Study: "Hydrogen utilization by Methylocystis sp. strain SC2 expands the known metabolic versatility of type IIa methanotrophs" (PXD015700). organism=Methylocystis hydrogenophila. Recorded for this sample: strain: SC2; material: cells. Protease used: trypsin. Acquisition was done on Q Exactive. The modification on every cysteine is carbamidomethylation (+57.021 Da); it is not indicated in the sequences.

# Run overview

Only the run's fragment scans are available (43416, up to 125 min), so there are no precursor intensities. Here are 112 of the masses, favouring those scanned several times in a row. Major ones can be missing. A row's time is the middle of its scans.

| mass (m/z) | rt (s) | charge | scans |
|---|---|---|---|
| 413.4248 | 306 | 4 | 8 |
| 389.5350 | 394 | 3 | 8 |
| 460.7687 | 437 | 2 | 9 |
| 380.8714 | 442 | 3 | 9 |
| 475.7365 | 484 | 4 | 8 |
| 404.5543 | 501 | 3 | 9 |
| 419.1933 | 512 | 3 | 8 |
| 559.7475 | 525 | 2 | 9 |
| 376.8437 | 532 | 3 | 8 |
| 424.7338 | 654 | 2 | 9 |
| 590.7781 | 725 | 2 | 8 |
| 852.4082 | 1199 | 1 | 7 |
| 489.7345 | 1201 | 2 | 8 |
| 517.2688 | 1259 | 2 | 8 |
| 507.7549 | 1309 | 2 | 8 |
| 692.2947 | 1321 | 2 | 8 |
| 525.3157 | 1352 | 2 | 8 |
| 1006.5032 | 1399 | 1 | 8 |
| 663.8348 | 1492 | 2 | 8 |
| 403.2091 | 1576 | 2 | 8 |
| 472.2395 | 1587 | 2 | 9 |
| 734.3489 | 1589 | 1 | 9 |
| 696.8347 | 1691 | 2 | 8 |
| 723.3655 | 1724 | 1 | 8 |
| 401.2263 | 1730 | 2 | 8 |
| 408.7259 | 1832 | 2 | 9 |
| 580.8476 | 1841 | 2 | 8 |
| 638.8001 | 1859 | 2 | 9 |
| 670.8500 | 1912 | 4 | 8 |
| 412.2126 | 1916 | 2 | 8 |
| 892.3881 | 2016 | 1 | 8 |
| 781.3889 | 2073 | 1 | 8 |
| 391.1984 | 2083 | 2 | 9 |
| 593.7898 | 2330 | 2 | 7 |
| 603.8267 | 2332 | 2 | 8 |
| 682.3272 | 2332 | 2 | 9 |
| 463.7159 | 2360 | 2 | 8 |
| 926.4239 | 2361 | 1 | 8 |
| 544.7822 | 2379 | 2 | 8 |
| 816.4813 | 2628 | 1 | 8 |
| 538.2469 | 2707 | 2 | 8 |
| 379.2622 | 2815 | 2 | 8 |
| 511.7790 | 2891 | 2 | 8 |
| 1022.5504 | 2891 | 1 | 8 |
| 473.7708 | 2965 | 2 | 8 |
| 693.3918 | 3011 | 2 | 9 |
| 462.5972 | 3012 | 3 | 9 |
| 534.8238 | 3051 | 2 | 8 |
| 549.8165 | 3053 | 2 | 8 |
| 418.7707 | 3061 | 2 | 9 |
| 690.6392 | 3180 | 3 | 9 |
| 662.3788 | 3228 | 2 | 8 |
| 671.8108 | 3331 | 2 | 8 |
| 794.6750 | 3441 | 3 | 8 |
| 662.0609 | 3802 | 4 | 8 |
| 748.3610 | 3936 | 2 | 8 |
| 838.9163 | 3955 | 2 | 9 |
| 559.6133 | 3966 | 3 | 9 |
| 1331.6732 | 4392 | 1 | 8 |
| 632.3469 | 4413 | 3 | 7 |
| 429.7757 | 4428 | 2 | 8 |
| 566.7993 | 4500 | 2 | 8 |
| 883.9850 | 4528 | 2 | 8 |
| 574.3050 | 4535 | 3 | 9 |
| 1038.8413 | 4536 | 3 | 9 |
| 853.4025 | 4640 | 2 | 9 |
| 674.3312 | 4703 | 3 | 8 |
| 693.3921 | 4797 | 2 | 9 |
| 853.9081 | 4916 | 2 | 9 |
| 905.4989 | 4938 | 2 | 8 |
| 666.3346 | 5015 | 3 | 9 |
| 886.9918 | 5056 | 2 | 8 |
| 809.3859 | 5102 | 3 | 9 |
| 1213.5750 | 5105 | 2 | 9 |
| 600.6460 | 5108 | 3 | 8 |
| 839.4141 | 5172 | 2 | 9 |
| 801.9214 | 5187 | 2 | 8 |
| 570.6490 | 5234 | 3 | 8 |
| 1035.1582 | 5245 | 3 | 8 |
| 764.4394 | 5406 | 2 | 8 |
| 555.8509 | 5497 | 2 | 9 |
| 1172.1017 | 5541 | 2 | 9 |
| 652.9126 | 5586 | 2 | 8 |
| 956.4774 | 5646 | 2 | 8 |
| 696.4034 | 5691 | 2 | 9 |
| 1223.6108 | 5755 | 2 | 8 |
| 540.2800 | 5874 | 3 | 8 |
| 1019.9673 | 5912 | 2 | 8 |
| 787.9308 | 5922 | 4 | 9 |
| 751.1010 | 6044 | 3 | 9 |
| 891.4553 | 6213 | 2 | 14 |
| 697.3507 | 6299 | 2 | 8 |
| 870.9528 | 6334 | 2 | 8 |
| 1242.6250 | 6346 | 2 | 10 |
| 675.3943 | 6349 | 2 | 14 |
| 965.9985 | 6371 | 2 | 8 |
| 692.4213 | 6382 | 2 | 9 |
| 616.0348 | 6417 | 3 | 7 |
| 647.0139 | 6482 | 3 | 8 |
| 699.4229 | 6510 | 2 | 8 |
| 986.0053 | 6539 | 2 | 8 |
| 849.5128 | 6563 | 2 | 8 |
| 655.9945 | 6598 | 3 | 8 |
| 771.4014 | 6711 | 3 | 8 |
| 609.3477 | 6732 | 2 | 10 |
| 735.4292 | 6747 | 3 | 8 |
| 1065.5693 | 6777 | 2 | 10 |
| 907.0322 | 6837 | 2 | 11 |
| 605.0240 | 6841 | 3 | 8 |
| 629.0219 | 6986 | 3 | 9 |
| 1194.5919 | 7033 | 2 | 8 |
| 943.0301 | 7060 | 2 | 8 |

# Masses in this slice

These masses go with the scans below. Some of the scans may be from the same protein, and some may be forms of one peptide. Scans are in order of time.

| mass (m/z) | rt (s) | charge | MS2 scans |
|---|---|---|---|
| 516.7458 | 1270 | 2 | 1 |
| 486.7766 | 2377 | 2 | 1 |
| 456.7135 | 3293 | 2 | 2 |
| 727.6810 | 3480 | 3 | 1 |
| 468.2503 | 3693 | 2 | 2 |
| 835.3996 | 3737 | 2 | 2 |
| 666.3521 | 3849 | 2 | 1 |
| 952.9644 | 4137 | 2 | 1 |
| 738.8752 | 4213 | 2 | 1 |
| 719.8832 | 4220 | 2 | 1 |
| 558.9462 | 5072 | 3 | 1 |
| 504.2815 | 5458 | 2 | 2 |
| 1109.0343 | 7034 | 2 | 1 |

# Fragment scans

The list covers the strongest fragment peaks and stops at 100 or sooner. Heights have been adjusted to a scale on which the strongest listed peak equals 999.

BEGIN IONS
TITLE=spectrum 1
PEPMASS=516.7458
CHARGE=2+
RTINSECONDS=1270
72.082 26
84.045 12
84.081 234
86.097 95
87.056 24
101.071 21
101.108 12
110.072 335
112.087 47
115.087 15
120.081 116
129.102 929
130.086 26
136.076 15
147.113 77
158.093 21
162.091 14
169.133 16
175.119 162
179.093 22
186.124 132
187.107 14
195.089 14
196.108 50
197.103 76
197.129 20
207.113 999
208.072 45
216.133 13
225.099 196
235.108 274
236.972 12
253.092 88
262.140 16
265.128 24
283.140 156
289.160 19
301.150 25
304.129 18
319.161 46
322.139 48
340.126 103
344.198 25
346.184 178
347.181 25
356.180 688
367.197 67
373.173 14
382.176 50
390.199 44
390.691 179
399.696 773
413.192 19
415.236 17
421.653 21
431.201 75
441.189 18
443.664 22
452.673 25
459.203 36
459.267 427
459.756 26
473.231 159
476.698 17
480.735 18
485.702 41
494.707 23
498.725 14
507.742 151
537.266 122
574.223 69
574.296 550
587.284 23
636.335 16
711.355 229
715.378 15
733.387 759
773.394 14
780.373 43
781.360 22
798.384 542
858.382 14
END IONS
Candidates:
- SFSHDLGNR | 99%
Ions assigned: Imm-L/I at 86.097, Imm-N at 87.056, Imm-H at 110.072, Imm-R-NH3 at 112.087, Imm-F at 120.081, y1-NH3 at 158.093, y1 at 175.119, SH-CO internal at 197.103, a2 at 207.113, SH internal at 225.099, b2 at 235.108, HD internal at 253.092, y2 at 289.160, b3-H2O at 304.129, b3 at 322.139, SHD internal at 340.126, y3 at 346.184, y6²⁺ at 356.180, y7-H2O²⁺ at 390.691, y7²⁺ at 399.696, a4 at 431.201, b4-H2O at 441.189, b4 at 459.203, y4 at 459.267, y8²⁺ at 473.231, precursor-H2O²⁺ at 507.742, b5 at 574.223, y5 at 574.296, y6 at 711.355, y7-H2O at 780.373, y7-NH3 at 781.360, y7 at 798.384, b8 at 858.382
Probable second peptide in the scan: DGKPVFAGDK (2+), giving y1 at 147.113, y2 at 262.140, b3 at 301.150, y3 at 319.161, y4 at 390.199, y5 at 537.266, y6 at 636.335, b7 at 715.378, y7 at 733.387

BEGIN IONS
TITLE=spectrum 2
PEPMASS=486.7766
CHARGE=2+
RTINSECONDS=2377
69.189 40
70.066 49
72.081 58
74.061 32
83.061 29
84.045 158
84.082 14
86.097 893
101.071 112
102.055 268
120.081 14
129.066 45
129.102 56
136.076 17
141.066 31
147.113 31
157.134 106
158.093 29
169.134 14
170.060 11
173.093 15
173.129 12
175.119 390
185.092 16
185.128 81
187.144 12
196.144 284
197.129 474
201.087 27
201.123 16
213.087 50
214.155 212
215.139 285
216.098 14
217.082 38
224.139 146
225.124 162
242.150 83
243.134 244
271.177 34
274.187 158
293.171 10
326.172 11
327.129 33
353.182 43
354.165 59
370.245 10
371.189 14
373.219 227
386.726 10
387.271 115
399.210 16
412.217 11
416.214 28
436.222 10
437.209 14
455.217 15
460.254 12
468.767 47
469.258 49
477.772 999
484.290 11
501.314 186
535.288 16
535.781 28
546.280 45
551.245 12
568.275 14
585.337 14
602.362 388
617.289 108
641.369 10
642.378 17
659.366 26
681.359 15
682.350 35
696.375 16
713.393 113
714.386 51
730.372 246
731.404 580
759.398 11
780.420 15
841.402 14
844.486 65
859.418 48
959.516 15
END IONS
Candidates:
- QLETNLVR | 99%
Ions assigned: Imm-V at 72.081, Imm-T at 74.061, Imm-E-H2O at 84.045, Imm-L/I at 86.097, a1 at 101.071, Imm-E at 102.055, y1-NH3 at 158.093, y1 at 175.119, a2 at 214.155, LE-CO internal at 215.139, TN internal at 216.098, b2-H2O at 224.139, b2-NH3 at 225.124, b2 at 242.150, LE internal at 243.134, y2 at 274.187, y5-NH3²⁺ at 293.171, b3-H2O at 353.182, b3-NH3 at 354.165, y3-NH3 at 370.245, b3 at 371.189, y3 at 387.271, b4-NH3 at 455.217, precursor-H2O²⁺ at 477.772, y4-NH3 at 484.290, y4 at 501.314, b5-H2O at 568.275, y5-NH3 at 585.337, y5 at 602.362, b6-H2O at 681.359, y6-H2O at 713.393, y6 at 731.404, b7-H2O at 780.420, y7 at 844.486

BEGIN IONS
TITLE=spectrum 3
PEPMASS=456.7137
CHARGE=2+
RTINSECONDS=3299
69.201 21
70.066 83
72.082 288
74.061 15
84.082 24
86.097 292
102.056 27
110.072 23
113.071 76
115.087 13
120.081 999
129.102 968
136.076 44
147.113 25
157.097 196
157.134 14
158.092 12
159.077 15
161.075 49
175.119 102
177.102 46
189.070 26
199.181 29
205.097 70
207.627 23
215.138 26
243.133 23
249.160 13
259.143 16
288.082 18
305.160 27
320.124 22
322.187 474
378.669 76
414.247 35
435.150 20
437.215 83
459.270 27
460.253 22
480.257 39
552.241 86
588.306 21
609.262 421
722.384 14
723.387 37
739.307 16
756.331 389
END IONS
Candidates:
- GVFGDDFR | 99%
Ions assigned: Imm-V at 72.082, Imm-F at 120.081, a2 at 129.102, b2 at 157.097, y1-NH3 at 158.092, y1 at 175.119, FG-CO internal at 177.102, FG internal at 205.097, GDD internal at 288.082, y2-NH3 at 305.160, FGD internal at 320.124, y2 at 322.187, y6²⁺ at 378.669, FGDD internal at 435.150, y3 at 437.215, y4 at 552.241, y5 at 609.262, y6-NH3 at 739.307, y6 at 756.331

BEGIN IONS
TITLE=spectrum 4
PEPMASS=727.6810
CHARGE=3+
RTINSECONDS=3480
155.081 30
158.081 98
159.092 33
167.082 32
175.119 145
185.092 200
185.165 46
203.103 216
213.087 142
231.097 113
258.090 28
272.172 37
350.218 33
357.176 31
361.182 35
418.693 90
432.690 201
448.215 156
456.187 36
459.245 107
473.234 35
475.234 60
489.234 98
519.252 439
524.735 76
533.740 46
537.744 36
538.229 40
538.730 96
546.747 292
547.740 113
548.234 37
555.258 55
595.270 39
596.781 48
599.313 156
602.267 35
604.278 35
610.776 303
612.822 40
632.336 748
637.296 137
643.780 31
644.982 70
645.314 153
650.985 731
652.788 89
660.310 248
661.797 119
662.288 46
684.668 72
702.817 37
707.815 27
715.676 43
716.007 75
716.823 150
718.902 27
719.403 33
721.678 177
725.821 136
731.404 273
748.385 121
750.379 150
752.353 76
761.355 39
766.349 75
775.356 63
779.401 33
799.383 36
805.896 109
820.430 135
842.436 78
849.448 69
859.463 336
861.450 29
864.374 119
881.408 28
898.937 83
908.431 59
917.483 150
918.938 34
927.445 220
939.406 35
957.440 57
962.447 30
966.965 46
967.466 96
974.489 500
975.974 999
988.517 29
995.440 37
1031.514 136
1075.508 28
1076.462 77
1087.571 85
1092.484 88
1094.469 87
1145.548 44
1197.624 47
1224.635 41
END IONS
Candidates:
- ETPGWDRDHIDQVIASGER | 99%
Ions assigned: PG internal at 155.081, Imm-W at 159.092, y1 at 175.119, a2 at 203.103, b2-H2O at 213.087, b2 at 231.097, IDQ internal at 357.176, y3 at 361.182, y4 at 448.215, PGWD internal at 456.187, y5 at 519.252, b9-H2O²⁺ at 538.730, b9²⁺ at 547.740, b10-H2O²⁺ at 595.270, b10²⁺ at 604.278, y11²⁺ at 612.822, y6 at 632.336, y17³⁺ at 650.985, b11-H2O²⁺ at 652.788, b11²⁺ at 661.797, y18³⁺ at 684.668, precursor-H2O³⁺ at 721.678, b12²⁺ at 725.821, y7 at 731.404, y13²⁺ at 748.385, b13-H2O²⁺ at 766.349, b13²⁺ at 775.356, y14²⁺ at 805.896, y8-NH3 at 842.436, y8 at 859.463, y15²⁺ at 898.937, y16-NH3²⁺ at 918.938, y16²⁺ at 927.445, y17-H2O²⁺ at 966.965, y17-NH3²⁺ at 967.466, y9 at 974.489, y17²⁺ at 975.974, b9-H2O at 1076.462, y10 at 1087.571, b9 at 1094.469, y11 at 1224.635

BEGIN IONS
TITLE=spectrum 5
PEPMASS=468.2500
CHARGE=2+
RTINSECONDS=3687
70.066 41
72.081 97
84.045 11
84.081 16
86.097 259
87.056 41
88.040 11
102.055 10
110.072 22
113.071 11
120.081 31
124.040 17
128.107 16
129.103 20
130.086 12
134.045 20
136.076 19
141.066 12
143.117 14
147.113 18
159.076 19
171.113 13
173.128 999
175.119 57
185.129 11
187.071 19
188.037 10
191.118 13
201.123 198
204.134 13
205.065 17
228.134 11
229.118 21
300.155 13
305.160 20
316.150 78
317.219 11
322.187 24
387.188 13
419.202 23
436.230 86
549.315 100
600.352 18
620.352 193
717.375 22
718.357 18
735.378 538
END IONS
Candidates:
- SLDALNFR | 99%
Ions assigned: Imm-L/I at 86.097, Imm-N at 87.056, Imm-D at 88.040, Imm-F at 120.081, DA-CO internal at 159.076, a2 at 173.128, y1 at 175.119, AL internal at 185.129, DA internal at 187.071, b2 at 201.123, LN internal at 228.134, LD internal at 229.118, LDA internal at 300.155, y2-NH3 at 305.160, b3 at 316.150, y2 at 322.187, b4 at 387.188, y3-NH3 at 419.202, y3 at 436.230, y4 at 549.315, y5 at 620.352, y6-NH3 at 718.357, y6 at 735.378

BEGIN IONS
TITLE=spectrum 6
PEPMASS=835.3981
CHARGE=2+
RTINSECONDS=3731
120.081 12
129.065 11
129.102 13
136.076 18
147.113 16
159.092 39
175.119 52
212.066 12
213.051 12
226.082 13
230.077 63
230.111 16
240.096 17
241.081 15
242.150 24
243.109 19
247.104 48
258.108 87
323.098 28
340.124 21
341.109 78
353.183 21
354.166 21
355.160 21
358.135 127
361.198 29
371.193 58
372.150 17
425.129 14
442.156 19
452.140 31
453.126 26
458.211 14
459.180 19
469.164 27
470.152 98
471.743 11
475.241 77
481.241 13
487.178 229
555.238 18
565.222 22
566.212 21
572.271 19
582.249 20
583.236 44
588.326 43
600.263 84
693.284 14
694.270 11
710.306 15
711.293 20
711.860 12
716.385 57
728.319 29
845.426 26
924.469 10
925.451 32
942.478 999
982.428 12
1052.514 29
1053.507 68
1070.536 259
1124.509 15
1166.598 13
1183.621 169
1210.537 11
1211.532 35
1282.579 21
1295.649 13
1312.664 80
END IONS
Candidates:
- DNQELQPEQINWR | 99%
Ions assigned: Imm-W at 159.092, y1 at 175.119, b2-H2O at 212.066, b2-NH3 at 213.051, b2 at 230.077, QE-CO internal at 230.111, QE-H2O internal at 240.096, LQ internal at 242.150, NQ internal at 243.109, QE internal at 258.108, b3-H2O at 340.124, b3-NH3 at 341.109, QEL-H2O internal at 353.183, QPE internal at 355.160, b3 at 358.135, y2 at 361.198, QEL internal at 371.193, NQE internal at 372.150, y3-NH3 at 458.211, a4 at 459.180, b4-H2O at 469.164, b4-NH3 at 470.152, y7²⁺ at 471.743, y3 at 475.241, b4 at 487.178, a5 at 572.271, b5-H2O at 582.249, b5-NH3 at 583.236, y4 at 588.326, b5 at 600.263, b6-H2O at 710.306, b6-NH3 at 711.293, y11-H2O²⁺ at 711.860, y5 at 716.385, b6 at 728.319, y6 at 845.426, y7-H2O at 924.469, y7-NH3 at 925.451, y7 at 942.478, y8-NH3 at 1053.507, y8 at 1070.536, y9-NH3 at 1166.598, y9 at 1183.621, y10-NH3 at 1295.649, y10 at 1312.664

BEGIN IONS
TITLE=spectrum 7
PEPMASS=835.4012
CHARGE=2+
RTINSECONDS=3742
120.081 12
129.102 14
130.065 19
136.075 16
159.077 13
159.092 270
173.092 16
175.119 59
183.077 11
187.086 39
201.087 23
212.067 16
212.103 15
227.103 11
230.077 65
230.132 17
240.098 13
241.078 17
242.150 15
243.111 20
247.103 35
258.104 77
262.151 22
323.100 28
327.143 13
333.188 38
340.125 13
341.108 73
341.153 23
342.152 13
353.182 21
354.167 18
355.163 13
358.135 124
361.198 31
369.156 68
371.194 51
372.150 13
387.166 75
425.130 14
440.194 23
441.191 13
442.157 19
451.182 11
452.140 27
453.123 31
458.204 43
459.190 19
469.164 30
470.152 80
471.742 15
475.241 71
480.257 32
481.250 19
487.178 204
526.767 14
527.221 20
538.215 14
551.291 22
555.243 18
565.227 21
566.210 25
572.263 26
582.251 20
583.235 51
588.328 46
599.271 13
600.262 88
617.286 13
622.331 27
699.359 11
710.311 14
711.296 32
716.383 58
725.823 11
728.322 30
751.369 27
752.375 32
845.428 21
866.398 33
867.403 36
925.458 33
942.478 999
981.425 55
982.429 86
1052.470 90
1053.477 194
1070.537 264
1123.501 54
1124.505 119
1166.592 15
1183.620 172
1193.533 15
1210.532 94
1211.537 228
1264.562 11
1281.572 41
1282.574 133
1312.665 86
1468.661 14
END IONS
The same precursor as scan 6 and at about the same time. The peaks in common include that scan's y4, y5, y6, y7, y7²⁺, y8, y9 and y10.
Candidates:
- DNQELQPEQINWR | 99%
Ions assigned: Imm-W at 159.092, y1 at 175.119, b2-H2O at 212.067, PE internal at 227.103, b2 at 230.077, LQ internal at 242.150, NQ internal at 243.111, b3-H2O at 340.125, b3-NH3 at 341.108, QEL-H2O internal at 353.182, QPE internal at 355.163, b3 at 358.135, y2 at 361.198, QEL internal at 371.194, NQE internal at 372.150, b4-H2O at 469.164, b4-NH3 at 470.152, y7²⁺ at 471.742, y3 at 475.241, b4 at 487.178, y8-H2O²⁺ at 526.767, a5 at 572.263, b5-H2O at 582.251, b5-NH3 at 583.235, y4 at 588.328, b5 at 600.262, y5-NH3 at 699.359, b6-H2O at 710.311, b6-NH3 at 711.296, y5 at 716.383, b6 at 728.322, y6 at 845.428, y7-NH3 at 925.458, y7 at 942.478, y8 at 1070.537, y9-NH3 at 1166.592, y9 at 1183.620, y10 at 1312.665

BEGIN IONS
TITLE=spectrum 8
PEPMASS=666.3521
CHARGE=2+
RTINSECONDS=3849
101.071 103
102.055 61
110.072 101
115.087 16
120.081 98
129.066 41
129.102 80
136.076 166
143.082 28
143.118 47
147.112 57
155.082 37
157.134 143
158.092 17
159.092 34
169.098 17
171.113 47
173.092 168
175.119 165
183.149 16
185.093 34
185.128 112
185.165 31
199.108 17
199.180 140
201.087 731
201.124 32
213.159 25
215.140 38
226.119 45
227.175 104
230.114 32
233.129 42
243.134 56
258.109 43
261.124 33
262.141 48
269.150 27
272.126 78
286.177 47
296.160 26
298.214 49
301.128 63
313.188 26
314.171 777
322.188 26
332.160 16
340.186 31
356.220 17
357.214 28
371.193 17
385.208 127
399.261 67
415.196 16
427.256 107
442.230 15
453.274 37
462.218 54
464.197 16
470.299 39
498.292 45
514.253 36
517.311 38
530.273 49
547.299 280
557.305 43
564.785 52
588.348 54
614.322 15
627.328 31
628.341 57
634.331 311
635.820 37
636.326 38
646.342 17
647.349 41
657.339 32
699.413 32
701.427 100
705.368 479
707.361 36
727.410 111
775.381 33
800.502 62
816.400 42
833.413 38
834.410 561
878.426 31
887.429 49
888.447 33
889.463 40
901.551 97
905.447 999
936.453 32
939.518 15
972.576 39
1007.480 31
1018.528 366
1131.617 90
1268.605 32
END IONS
Candidates:
- AELLAEASPQFR | 99%
Ions assigned: Imm-Q at 101.071, Imm-E at 102.055, Imm-F at 120.081, LA-CO internal at 157.134, y1-NH3 at 158.092, a2 at 173.092, y1 at 175.119, SP internal at 185.093, LA internal at 185.128, LL-CO internal at 199.180, b2 at 201.087, EL-CO internal at 215.140, PQ internal at 226.119, LL internal at 227.175, EL internal at 243.134, AEA internal at 272.126, a3 at 286.177, b3-H2O at 296.160, LLA internal at 298.214, b3 at 314.171, y2 at 322.188, ELL internal at 356.220, LAEA internal at 385.208, a4 at 399.261, b4 at 427.256, a5 at 470.299, b5 at 498.292, y4-NH3 at 530.273, y4 at 547.299, y10-H2O²⁺ at 557.305, b6 at 627.328, y5 at 634.331, y6 at 705.368, y7-H2O at 816.400, y7 at 834.410, y8-H2O at 887.429, y8 at 905.447, y9 at 1018.528, y10 at 1131.617

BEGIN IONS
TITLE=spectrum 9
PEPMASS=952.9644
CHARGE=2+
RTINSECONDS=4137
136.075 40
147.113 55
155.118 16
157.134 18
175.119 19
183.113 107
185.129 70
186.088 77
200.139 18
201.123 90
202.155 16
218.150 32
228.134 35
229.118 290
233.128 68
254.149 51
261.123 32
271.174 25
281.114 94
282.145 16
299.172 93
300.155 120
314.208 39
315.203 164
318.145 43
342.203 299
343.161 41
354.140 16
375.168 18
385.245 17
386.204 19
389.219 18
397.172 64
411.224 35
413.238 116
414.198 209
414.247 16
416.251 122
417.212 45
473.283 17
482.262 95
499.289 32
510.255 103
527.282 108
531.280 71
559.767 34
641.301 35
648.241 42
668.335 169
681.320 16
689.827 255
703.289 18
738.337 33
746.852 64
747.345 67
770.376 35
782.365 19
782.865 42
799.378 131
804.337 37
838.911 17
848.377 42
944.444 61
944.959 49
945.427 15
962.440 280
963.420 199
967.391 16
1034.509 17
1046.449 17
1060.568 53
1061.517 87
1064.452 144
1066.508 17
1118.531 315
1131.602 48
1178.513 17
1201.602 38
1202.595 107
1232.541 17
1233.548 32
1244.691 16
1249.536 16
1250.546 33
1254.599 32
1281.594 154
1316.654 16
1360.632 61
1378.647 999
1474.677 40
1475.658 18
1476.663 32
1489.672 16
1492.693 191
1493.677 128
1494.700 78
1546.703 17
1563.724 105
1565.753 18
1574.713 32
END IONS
Candidates:
- IDIANPYGVYMHDTPAK | 99%
Ions assigned: Imm-Y at 136.075, y1 at 147.113, IA-CO internal at 157.134, IA internal at 185.129, AN internal at 186.088, y2-H2O at 200.139, a2 at 201.123, y2 at 218.150, b2 at 229.118, PY-CO internal at 233.128, PY internal at 261.123, IAN internal at 299.172, DIA internal at 300.155, a3 at 314.208, y3 at 315.203, PYG internal at 318.145, b3 at 342.203, HDT internal at 354.140, NPY internal at 375.168, a4 at 385.245, b4 at 413.238, DIAN internal at 414.198, y4 at 416.251, PYGV internal at 417.212, a5 at 499.289, b5-NH3 at 510.255, b5 at 527.282, y5 at 531.280, y10²⁺ at 559.767, y11²⁺ at 641.301, y6 at 668.335, y12-NH3²⁺ at 681.320, y12²⁺ at 689.827, y13-NH3²⁺ at 738.337, y13²⁺ at 746.852, b7-NH3 at 770.376, y14²⁺ at 782.365, y7 at 799.378, y15²⁺ at 838.911, precursor-NH3²⁺ at 944.444, y8 at 962.440, y9 at 1061.517, y10 at 1118.531, y11 at 1281.594, y12-H2O at 1360.632, y12 at 1378.647, y13-H2O at 1474.677, y13-NH3 at 1475.658, y13-NH3+i at 1476.663, b13 at 1489.672, y13 at 1492.693, y14-NH3 at 1546.703, y14 at 1563.724

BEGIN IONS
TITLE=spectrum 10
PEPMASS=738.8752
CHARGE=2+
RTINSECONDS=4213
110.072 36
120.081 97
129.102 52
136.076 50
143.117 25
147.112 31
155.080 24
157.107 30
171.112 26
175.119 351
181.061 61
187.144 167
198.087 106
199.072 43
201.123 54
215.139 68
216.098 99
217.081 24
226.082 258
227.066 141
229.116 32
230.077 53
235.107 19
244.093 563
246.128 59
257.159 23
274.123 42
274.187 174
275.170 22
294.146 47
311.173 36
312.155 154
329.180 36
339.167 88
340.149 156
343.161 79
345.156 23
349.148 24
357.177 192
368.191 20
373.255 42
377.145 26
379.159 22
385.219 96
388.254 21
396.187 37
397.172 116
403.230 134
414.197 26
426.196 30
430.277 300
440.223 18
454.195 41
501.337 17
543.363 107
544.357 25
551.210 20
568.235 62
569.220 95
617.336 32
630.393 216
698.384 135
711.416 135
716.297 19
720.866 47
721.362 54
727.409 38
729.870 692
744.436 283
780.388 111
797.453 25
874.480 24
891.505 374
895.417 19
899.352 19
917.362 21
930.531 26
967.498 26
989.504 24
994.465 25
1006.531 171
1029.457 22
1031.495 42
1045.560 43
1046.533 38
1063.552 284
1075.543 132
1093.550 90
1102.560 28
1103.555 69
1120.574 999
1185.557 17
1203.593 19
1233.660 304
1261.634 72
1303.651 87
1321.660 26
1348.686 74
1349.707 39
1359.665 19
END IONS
Candidates:
- QDIGGDFNSLGVVR | 99%
Ions assigned: Imm-F at 120.081, IG-CO internal at 143.117, y1-H2O at 157.107, IG internal at 171.112, y1 at 175.119, SL internal at 201.123, a2 at 216.098, b2-H2O at 226.082, b2-NH3 at 227.066, DI internal at 229.116, GGD internal at 230.077, b2 at 244.093, y2-NH3 at 257.159, y2 at 274.187, a3 at 329.180, b3-H2O at 339.167, b3-NH3 at 340.149, DIGG internal at 343.161, FNS internal at 349.148, b3 at 357.177, y3 at 373.255, DFN internal at 377.145, b4-H2O at 396.187, b4-NH3 at 397.172, b4 at 414.197, y4 at 430.277, b5-NH3 at 454.195, y5 at 543.363, b6-H2O at 568.235, b6-NH3 at 569.220, y12²⁺ at 617.336, y6 at 630.393, y7-NH3 at 727.409, precursor-H2O²⁺ at 729.870, y7 at 744.436, y8-NH3 at 874.480, y8 at 891.505, b9-NH3 at 917.362, y9-NH3 at 989.504, y9 at 1006.531, b10-H2O at 1029.457, y10-NH3 at 1046.533, y10 at 1063.552, y11-H2O at 1102.560, y11-NH3 at 1103.555, y11 at 1120.574, b12-H2O at 1185.557, y12 at 1233.660, y13 at 1348.686

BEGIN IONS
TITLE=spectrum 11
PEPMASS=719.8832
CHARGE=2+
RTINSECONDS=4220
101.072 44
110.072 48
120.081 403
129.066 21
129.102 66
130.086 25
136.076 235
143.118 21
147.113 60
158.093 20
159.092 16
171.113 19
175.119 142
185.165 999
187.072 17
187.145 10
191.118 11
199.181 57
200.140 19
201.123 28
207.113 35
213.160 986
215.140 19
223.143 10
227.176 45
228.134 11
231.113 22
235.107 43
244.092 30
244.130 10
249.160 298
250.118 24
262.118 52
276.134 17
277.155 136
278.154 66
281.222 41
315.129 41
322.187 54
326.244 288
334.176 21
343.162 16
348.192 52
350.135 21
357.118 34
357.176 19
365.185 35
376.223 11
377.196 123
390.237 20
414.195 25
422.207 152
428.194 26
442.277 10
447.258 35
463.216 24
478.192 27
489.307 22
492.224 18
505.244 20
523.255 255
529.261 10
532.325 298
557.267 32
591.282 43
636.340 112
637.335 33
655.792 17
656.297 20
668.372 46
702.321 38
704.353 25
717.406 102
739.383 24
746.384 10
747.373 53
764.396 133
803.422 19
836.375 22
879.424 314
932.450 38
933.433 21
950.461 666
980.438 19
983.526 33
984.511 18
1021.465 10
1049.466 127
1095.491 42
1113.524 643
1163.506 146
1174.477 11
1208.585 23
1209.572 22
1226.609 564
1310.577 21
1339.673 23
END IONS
Candidates:
- VILYADQITGSMK | 99%
Ions assigned: Imm-Q at 101.072, y1-H2O at 129.102, y1-NH3 at 130.086, Imm-Y at 136.076, y1 at 147.113, a2 at 185.165, AD internal at 187.072, IT-CO internal at 187.145, IL-CO internal at 199.181, YA-CO internal at 207.113, b2 at 213.160, IT internal at 215.140, IL internal at 227.176, YA internal at 235.107, DQ internal at 244.092, LY-CO internal at 249.160, LY internal at 277.155, y2 at 278.154, ADQ internal at 315.129, b3 at 326.244, LYA internal at 348.192, YAD internal at 350.135, DQI internal at 357.176, y3 at 365.185, ILY internal at 390.237, y4 at 422.207, LYAD internal at 463.216, YADQ internal at 478.192, b4 at 489.307, y5-H2O at 505.244, y5 at 523.255, y10²⁺ at 557.267, y6 at 636.340, y7-H2O at 746.384, y7-NH3 at 747.373, y7 at 764.396, b7 at 803.422, y8 at 879.424, y9-H2O at 932.450, y9-NH3 at 933.433, y9 at 950.461, y10 at 1113.524, y11-NH3 at 1209.572, y11 at 1226.609

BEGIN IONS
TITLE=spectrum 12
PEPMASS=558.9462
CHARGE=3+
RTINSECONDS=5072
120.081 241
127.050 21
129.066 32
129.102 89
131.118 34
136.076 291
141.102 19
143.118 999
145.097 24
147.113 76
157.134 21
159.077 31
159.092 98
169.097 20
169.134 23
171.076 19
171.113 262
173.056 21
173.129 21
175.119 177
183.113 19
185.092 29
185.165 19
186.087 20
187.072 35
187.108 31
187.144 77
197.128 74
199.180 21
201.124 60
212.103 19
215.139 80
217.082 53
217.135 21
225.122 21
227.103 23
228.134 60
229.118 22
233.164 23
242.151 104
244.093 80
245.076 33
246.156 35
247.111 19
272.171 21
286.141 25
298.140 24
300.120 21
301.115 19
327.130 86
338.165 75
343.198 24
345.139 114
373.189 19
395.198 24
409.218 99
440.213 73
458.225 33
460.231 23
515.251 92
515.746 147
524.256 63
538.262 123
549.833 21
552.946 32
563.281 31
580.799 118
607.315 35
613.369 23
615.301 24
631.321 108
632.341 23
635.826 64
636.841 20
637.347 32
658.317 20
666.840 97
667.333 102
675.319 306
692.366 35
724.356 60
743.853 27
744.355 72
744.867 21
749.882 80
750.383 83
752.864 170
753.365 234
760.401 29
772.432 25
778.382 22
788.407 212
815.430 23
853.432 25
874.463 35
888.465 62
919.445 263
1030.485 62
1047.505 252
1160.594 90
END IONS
Candidates:
- GLGDATLQMLHEYAR | 99%
Ions assigned: Imm-Y at 136.076, a2 at 143.118, DA-CO internal at 159.077, b2 at 171.113, GD internal at 173.056, y1 at 175.119, DA internal at 187.072, TL-CO internal at 187.144, TL-H2O internal at 197.128, TL internal at 215.139, b3 at 228.134, LQ internal at 242.151, GDA internal at 244.093, y2 at 246.156, LGD internal at 286.141, y5²⁺ at 338.165, TLQ internal at 343.198, GDAT internal at 345.139, LQM internal at 373.189, y3 at 409.218, y7²⁺ at 460.231, b6 at 515.251, y8-NH3²⁺ at 515.746, y8²⁺ at 524.256, y4 at 538.262, precursor-H2O³⁺ at 552.946, y9²⁺ at 580.799, y10²⁺ at 631.321, y11²⁺ at 666.840, y5 at 675.319, y12²⁺ at 724.356, y13-H2O²⁺ at 743.853, y13-NH3²⁺ at 744.355, y13²⁺ at 752.864, y13²⁺+i at 753.365, y6 at 788.407, y7 at 919.445, y8-NH3 at 1030.485, y8 at 1047.505, y9 at 1160.594

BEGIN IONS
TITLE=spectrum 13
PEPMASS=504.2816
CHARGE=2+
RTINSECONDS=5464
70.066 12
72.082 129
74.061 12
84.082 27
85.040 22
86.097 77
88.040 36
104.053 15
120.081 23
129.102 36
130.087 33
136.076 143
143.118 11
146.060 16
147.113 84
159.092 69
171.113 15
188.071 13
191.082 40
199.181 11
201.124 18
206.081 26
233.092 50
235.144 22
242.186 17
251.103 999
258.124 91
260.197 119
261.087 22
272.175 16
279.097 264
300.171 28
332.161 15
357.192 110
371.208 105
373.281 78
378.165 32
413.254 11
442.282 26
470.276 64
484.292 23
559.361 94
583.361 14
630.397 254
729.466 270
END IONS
Candidates:
- DYVAWLLK | 99%
Ions assigned: Imm-V at 72.082, Imm-K-NH3 at 84.082, Imm-L/I at 86.097, a1 at 88.040, y1-H2O at 129.102, y1-NH3 at 130.087, Imm-Y at 136.076, VA-CO internal at 143.118, y1 at 147.113, Imm-W at 159.092, VA internal at 171.113, y2-H2O at 242.186, a2 at 251.103, AW internal at 258.124, y2 at 260.197, b2-H2O at 261.087, WL-CO internal at 272.175, b2 at 279.097, WL internal at 300.171, VAW internal at 357.192, AWL internal at 371.208, y3 at 373.281, b3 at 378.165, WLL internal at 413.254, VAWL internal at 470.276, AWLL internal at 484.292, y4 at 559.361, y5 at 630.397, y6 at 729.466

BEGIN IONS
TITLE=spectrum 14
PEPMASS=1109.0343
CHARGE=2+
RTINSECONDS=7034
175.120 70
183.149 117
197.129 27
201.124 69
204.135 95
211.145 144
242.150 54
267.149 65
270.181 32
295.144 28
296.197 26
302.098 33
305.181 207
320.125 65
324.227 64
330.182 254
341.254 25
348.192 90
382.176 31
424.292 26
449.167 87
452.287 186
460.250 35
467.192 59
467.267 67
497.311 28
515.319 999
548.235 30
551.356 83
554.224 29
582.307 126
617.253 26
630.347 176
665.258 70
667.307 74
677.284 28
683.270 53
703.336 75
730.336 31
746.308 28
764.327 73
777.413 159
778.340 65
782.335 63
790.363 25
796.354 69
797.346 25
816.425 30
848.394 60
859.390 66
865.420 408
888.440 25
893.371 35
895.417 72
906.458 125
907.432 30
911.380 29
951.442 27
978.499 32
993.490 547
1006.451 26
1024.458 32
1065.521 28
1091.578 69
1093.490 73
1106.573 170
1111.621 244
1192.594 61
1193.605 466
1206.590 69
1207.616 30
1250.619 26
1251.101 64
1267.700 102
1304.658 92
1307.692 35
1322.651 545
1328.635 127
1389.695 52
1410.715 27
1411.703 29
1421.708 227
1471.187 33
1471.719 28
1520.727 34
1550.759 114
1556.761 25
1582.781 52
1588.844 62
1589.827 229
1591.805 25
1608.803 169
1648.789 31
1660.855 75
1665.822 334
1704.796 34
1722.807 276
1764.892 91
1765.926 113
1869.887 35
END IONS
Candidates:
- ISFFGDEVESISEFDPLTGK | 99%
Ions assigned: PL-CO internal at 183.149, b2 at 201.124, y2 at 204.135, PL internal at 211.145, FF-CO internal at 267.149, FF internal at 295.144, GDE internal at 302.098, y3 at 305.181, FGD internal at 320.125, b3-H2O at 330.182, b3 at 348.192, SFF internal at 382.176, FGDE internal at 449.167, FFGD internal at 467.192, y5-H2O at 497.311, y5 at 515.319, y6 at 630.347, b6 at 667.307, y7 at 777.413, b7-H2O at 778.340, b7 at 796.354, y8-H2O at 888.440, b8 at 895.417, y8 at 906.458, y9 at 993.490, b9-H2O at 1006.451, b9 at 1024.458, b10-H2O at 1093.490, y10 at 1106.573, y11 at 1193.605, y12 at 1322.651, y13 at 1421.708, y14 at 1550.759, y16-H2O at 1704.796, y16 at 1722.807, y17 at 1869.887

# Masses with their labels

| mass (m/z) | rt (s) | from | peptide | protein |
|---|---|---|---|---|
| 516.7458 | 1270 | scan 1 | SFSHDLGNR | L,D-transpeptidase family protein (A0ABX6EJY9) |
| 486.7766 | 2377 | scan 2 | QLETNLVR | L,D-transpeptidase family protein (A0ABX6EJY9) |
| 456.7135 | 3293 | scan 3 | GVFGDDFR | L,D-transpeptidase family protein (A0ABX6EJY9) |
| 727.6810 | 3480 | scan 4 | ETPGWDRDHIDQVIASGER | L,D-transpeptidase family protein (A0ABX6EJY9) |
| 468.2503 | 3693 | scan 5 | SLDALNFR | L,D-transpeptidase family protein (A0ABX6EJY9) |
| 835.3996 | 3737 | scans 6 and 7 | DNQELQPEQINWR | L,D-transpeptidase family protein (A0ABX6EJY9) |
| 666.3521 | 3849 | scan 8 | AELLAEASPQFR | uvrB |
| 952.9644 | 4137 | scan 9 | IDIANPYGVYMHDTPAK | L,D-transpeptidase family protein (A0ABX6EJY9) |
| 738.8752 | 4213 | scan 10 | QDIGGDFNSLGVVR | L,D-transpeptidase family protein (A0ABX6EJY9) |
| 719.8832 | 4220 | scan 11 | VILYADQITGSMK | uvrB |
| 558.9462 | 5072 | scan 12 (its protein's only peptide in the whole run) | GLGDATLQMLHEYAR | DNA 3'-5' helicase (A0A3G8M8L0) (rests on one peptide) |
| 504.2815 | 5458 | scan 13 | DYVAWLLK | L,D-transpeptidase family protein (A0ABX6EJY9) |
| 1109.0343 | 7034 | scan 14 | ISFFGDEVESISEFDPLTGK | uvrB |

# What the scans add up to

- Scans 1, 2, 3, 4, 5, 6, 7, 9, 10 and 13: 9 peptides of L,D-transpeptidase family protein (F7D13_14115, A0ABX6EJY9, Methylocystis rosea). These scans cover residues 169-176, 179-187, 270-290, 293-331 and 345-371 of its 449 residues.
- Scans 8, 11 and 14: 3 peptides of UvrABC system protein B (uvrB, A0A3G8M4Z2, Methylocystis rosea). These scans cover residues 365-384, 701-713 and 807-818 of its 890 residues.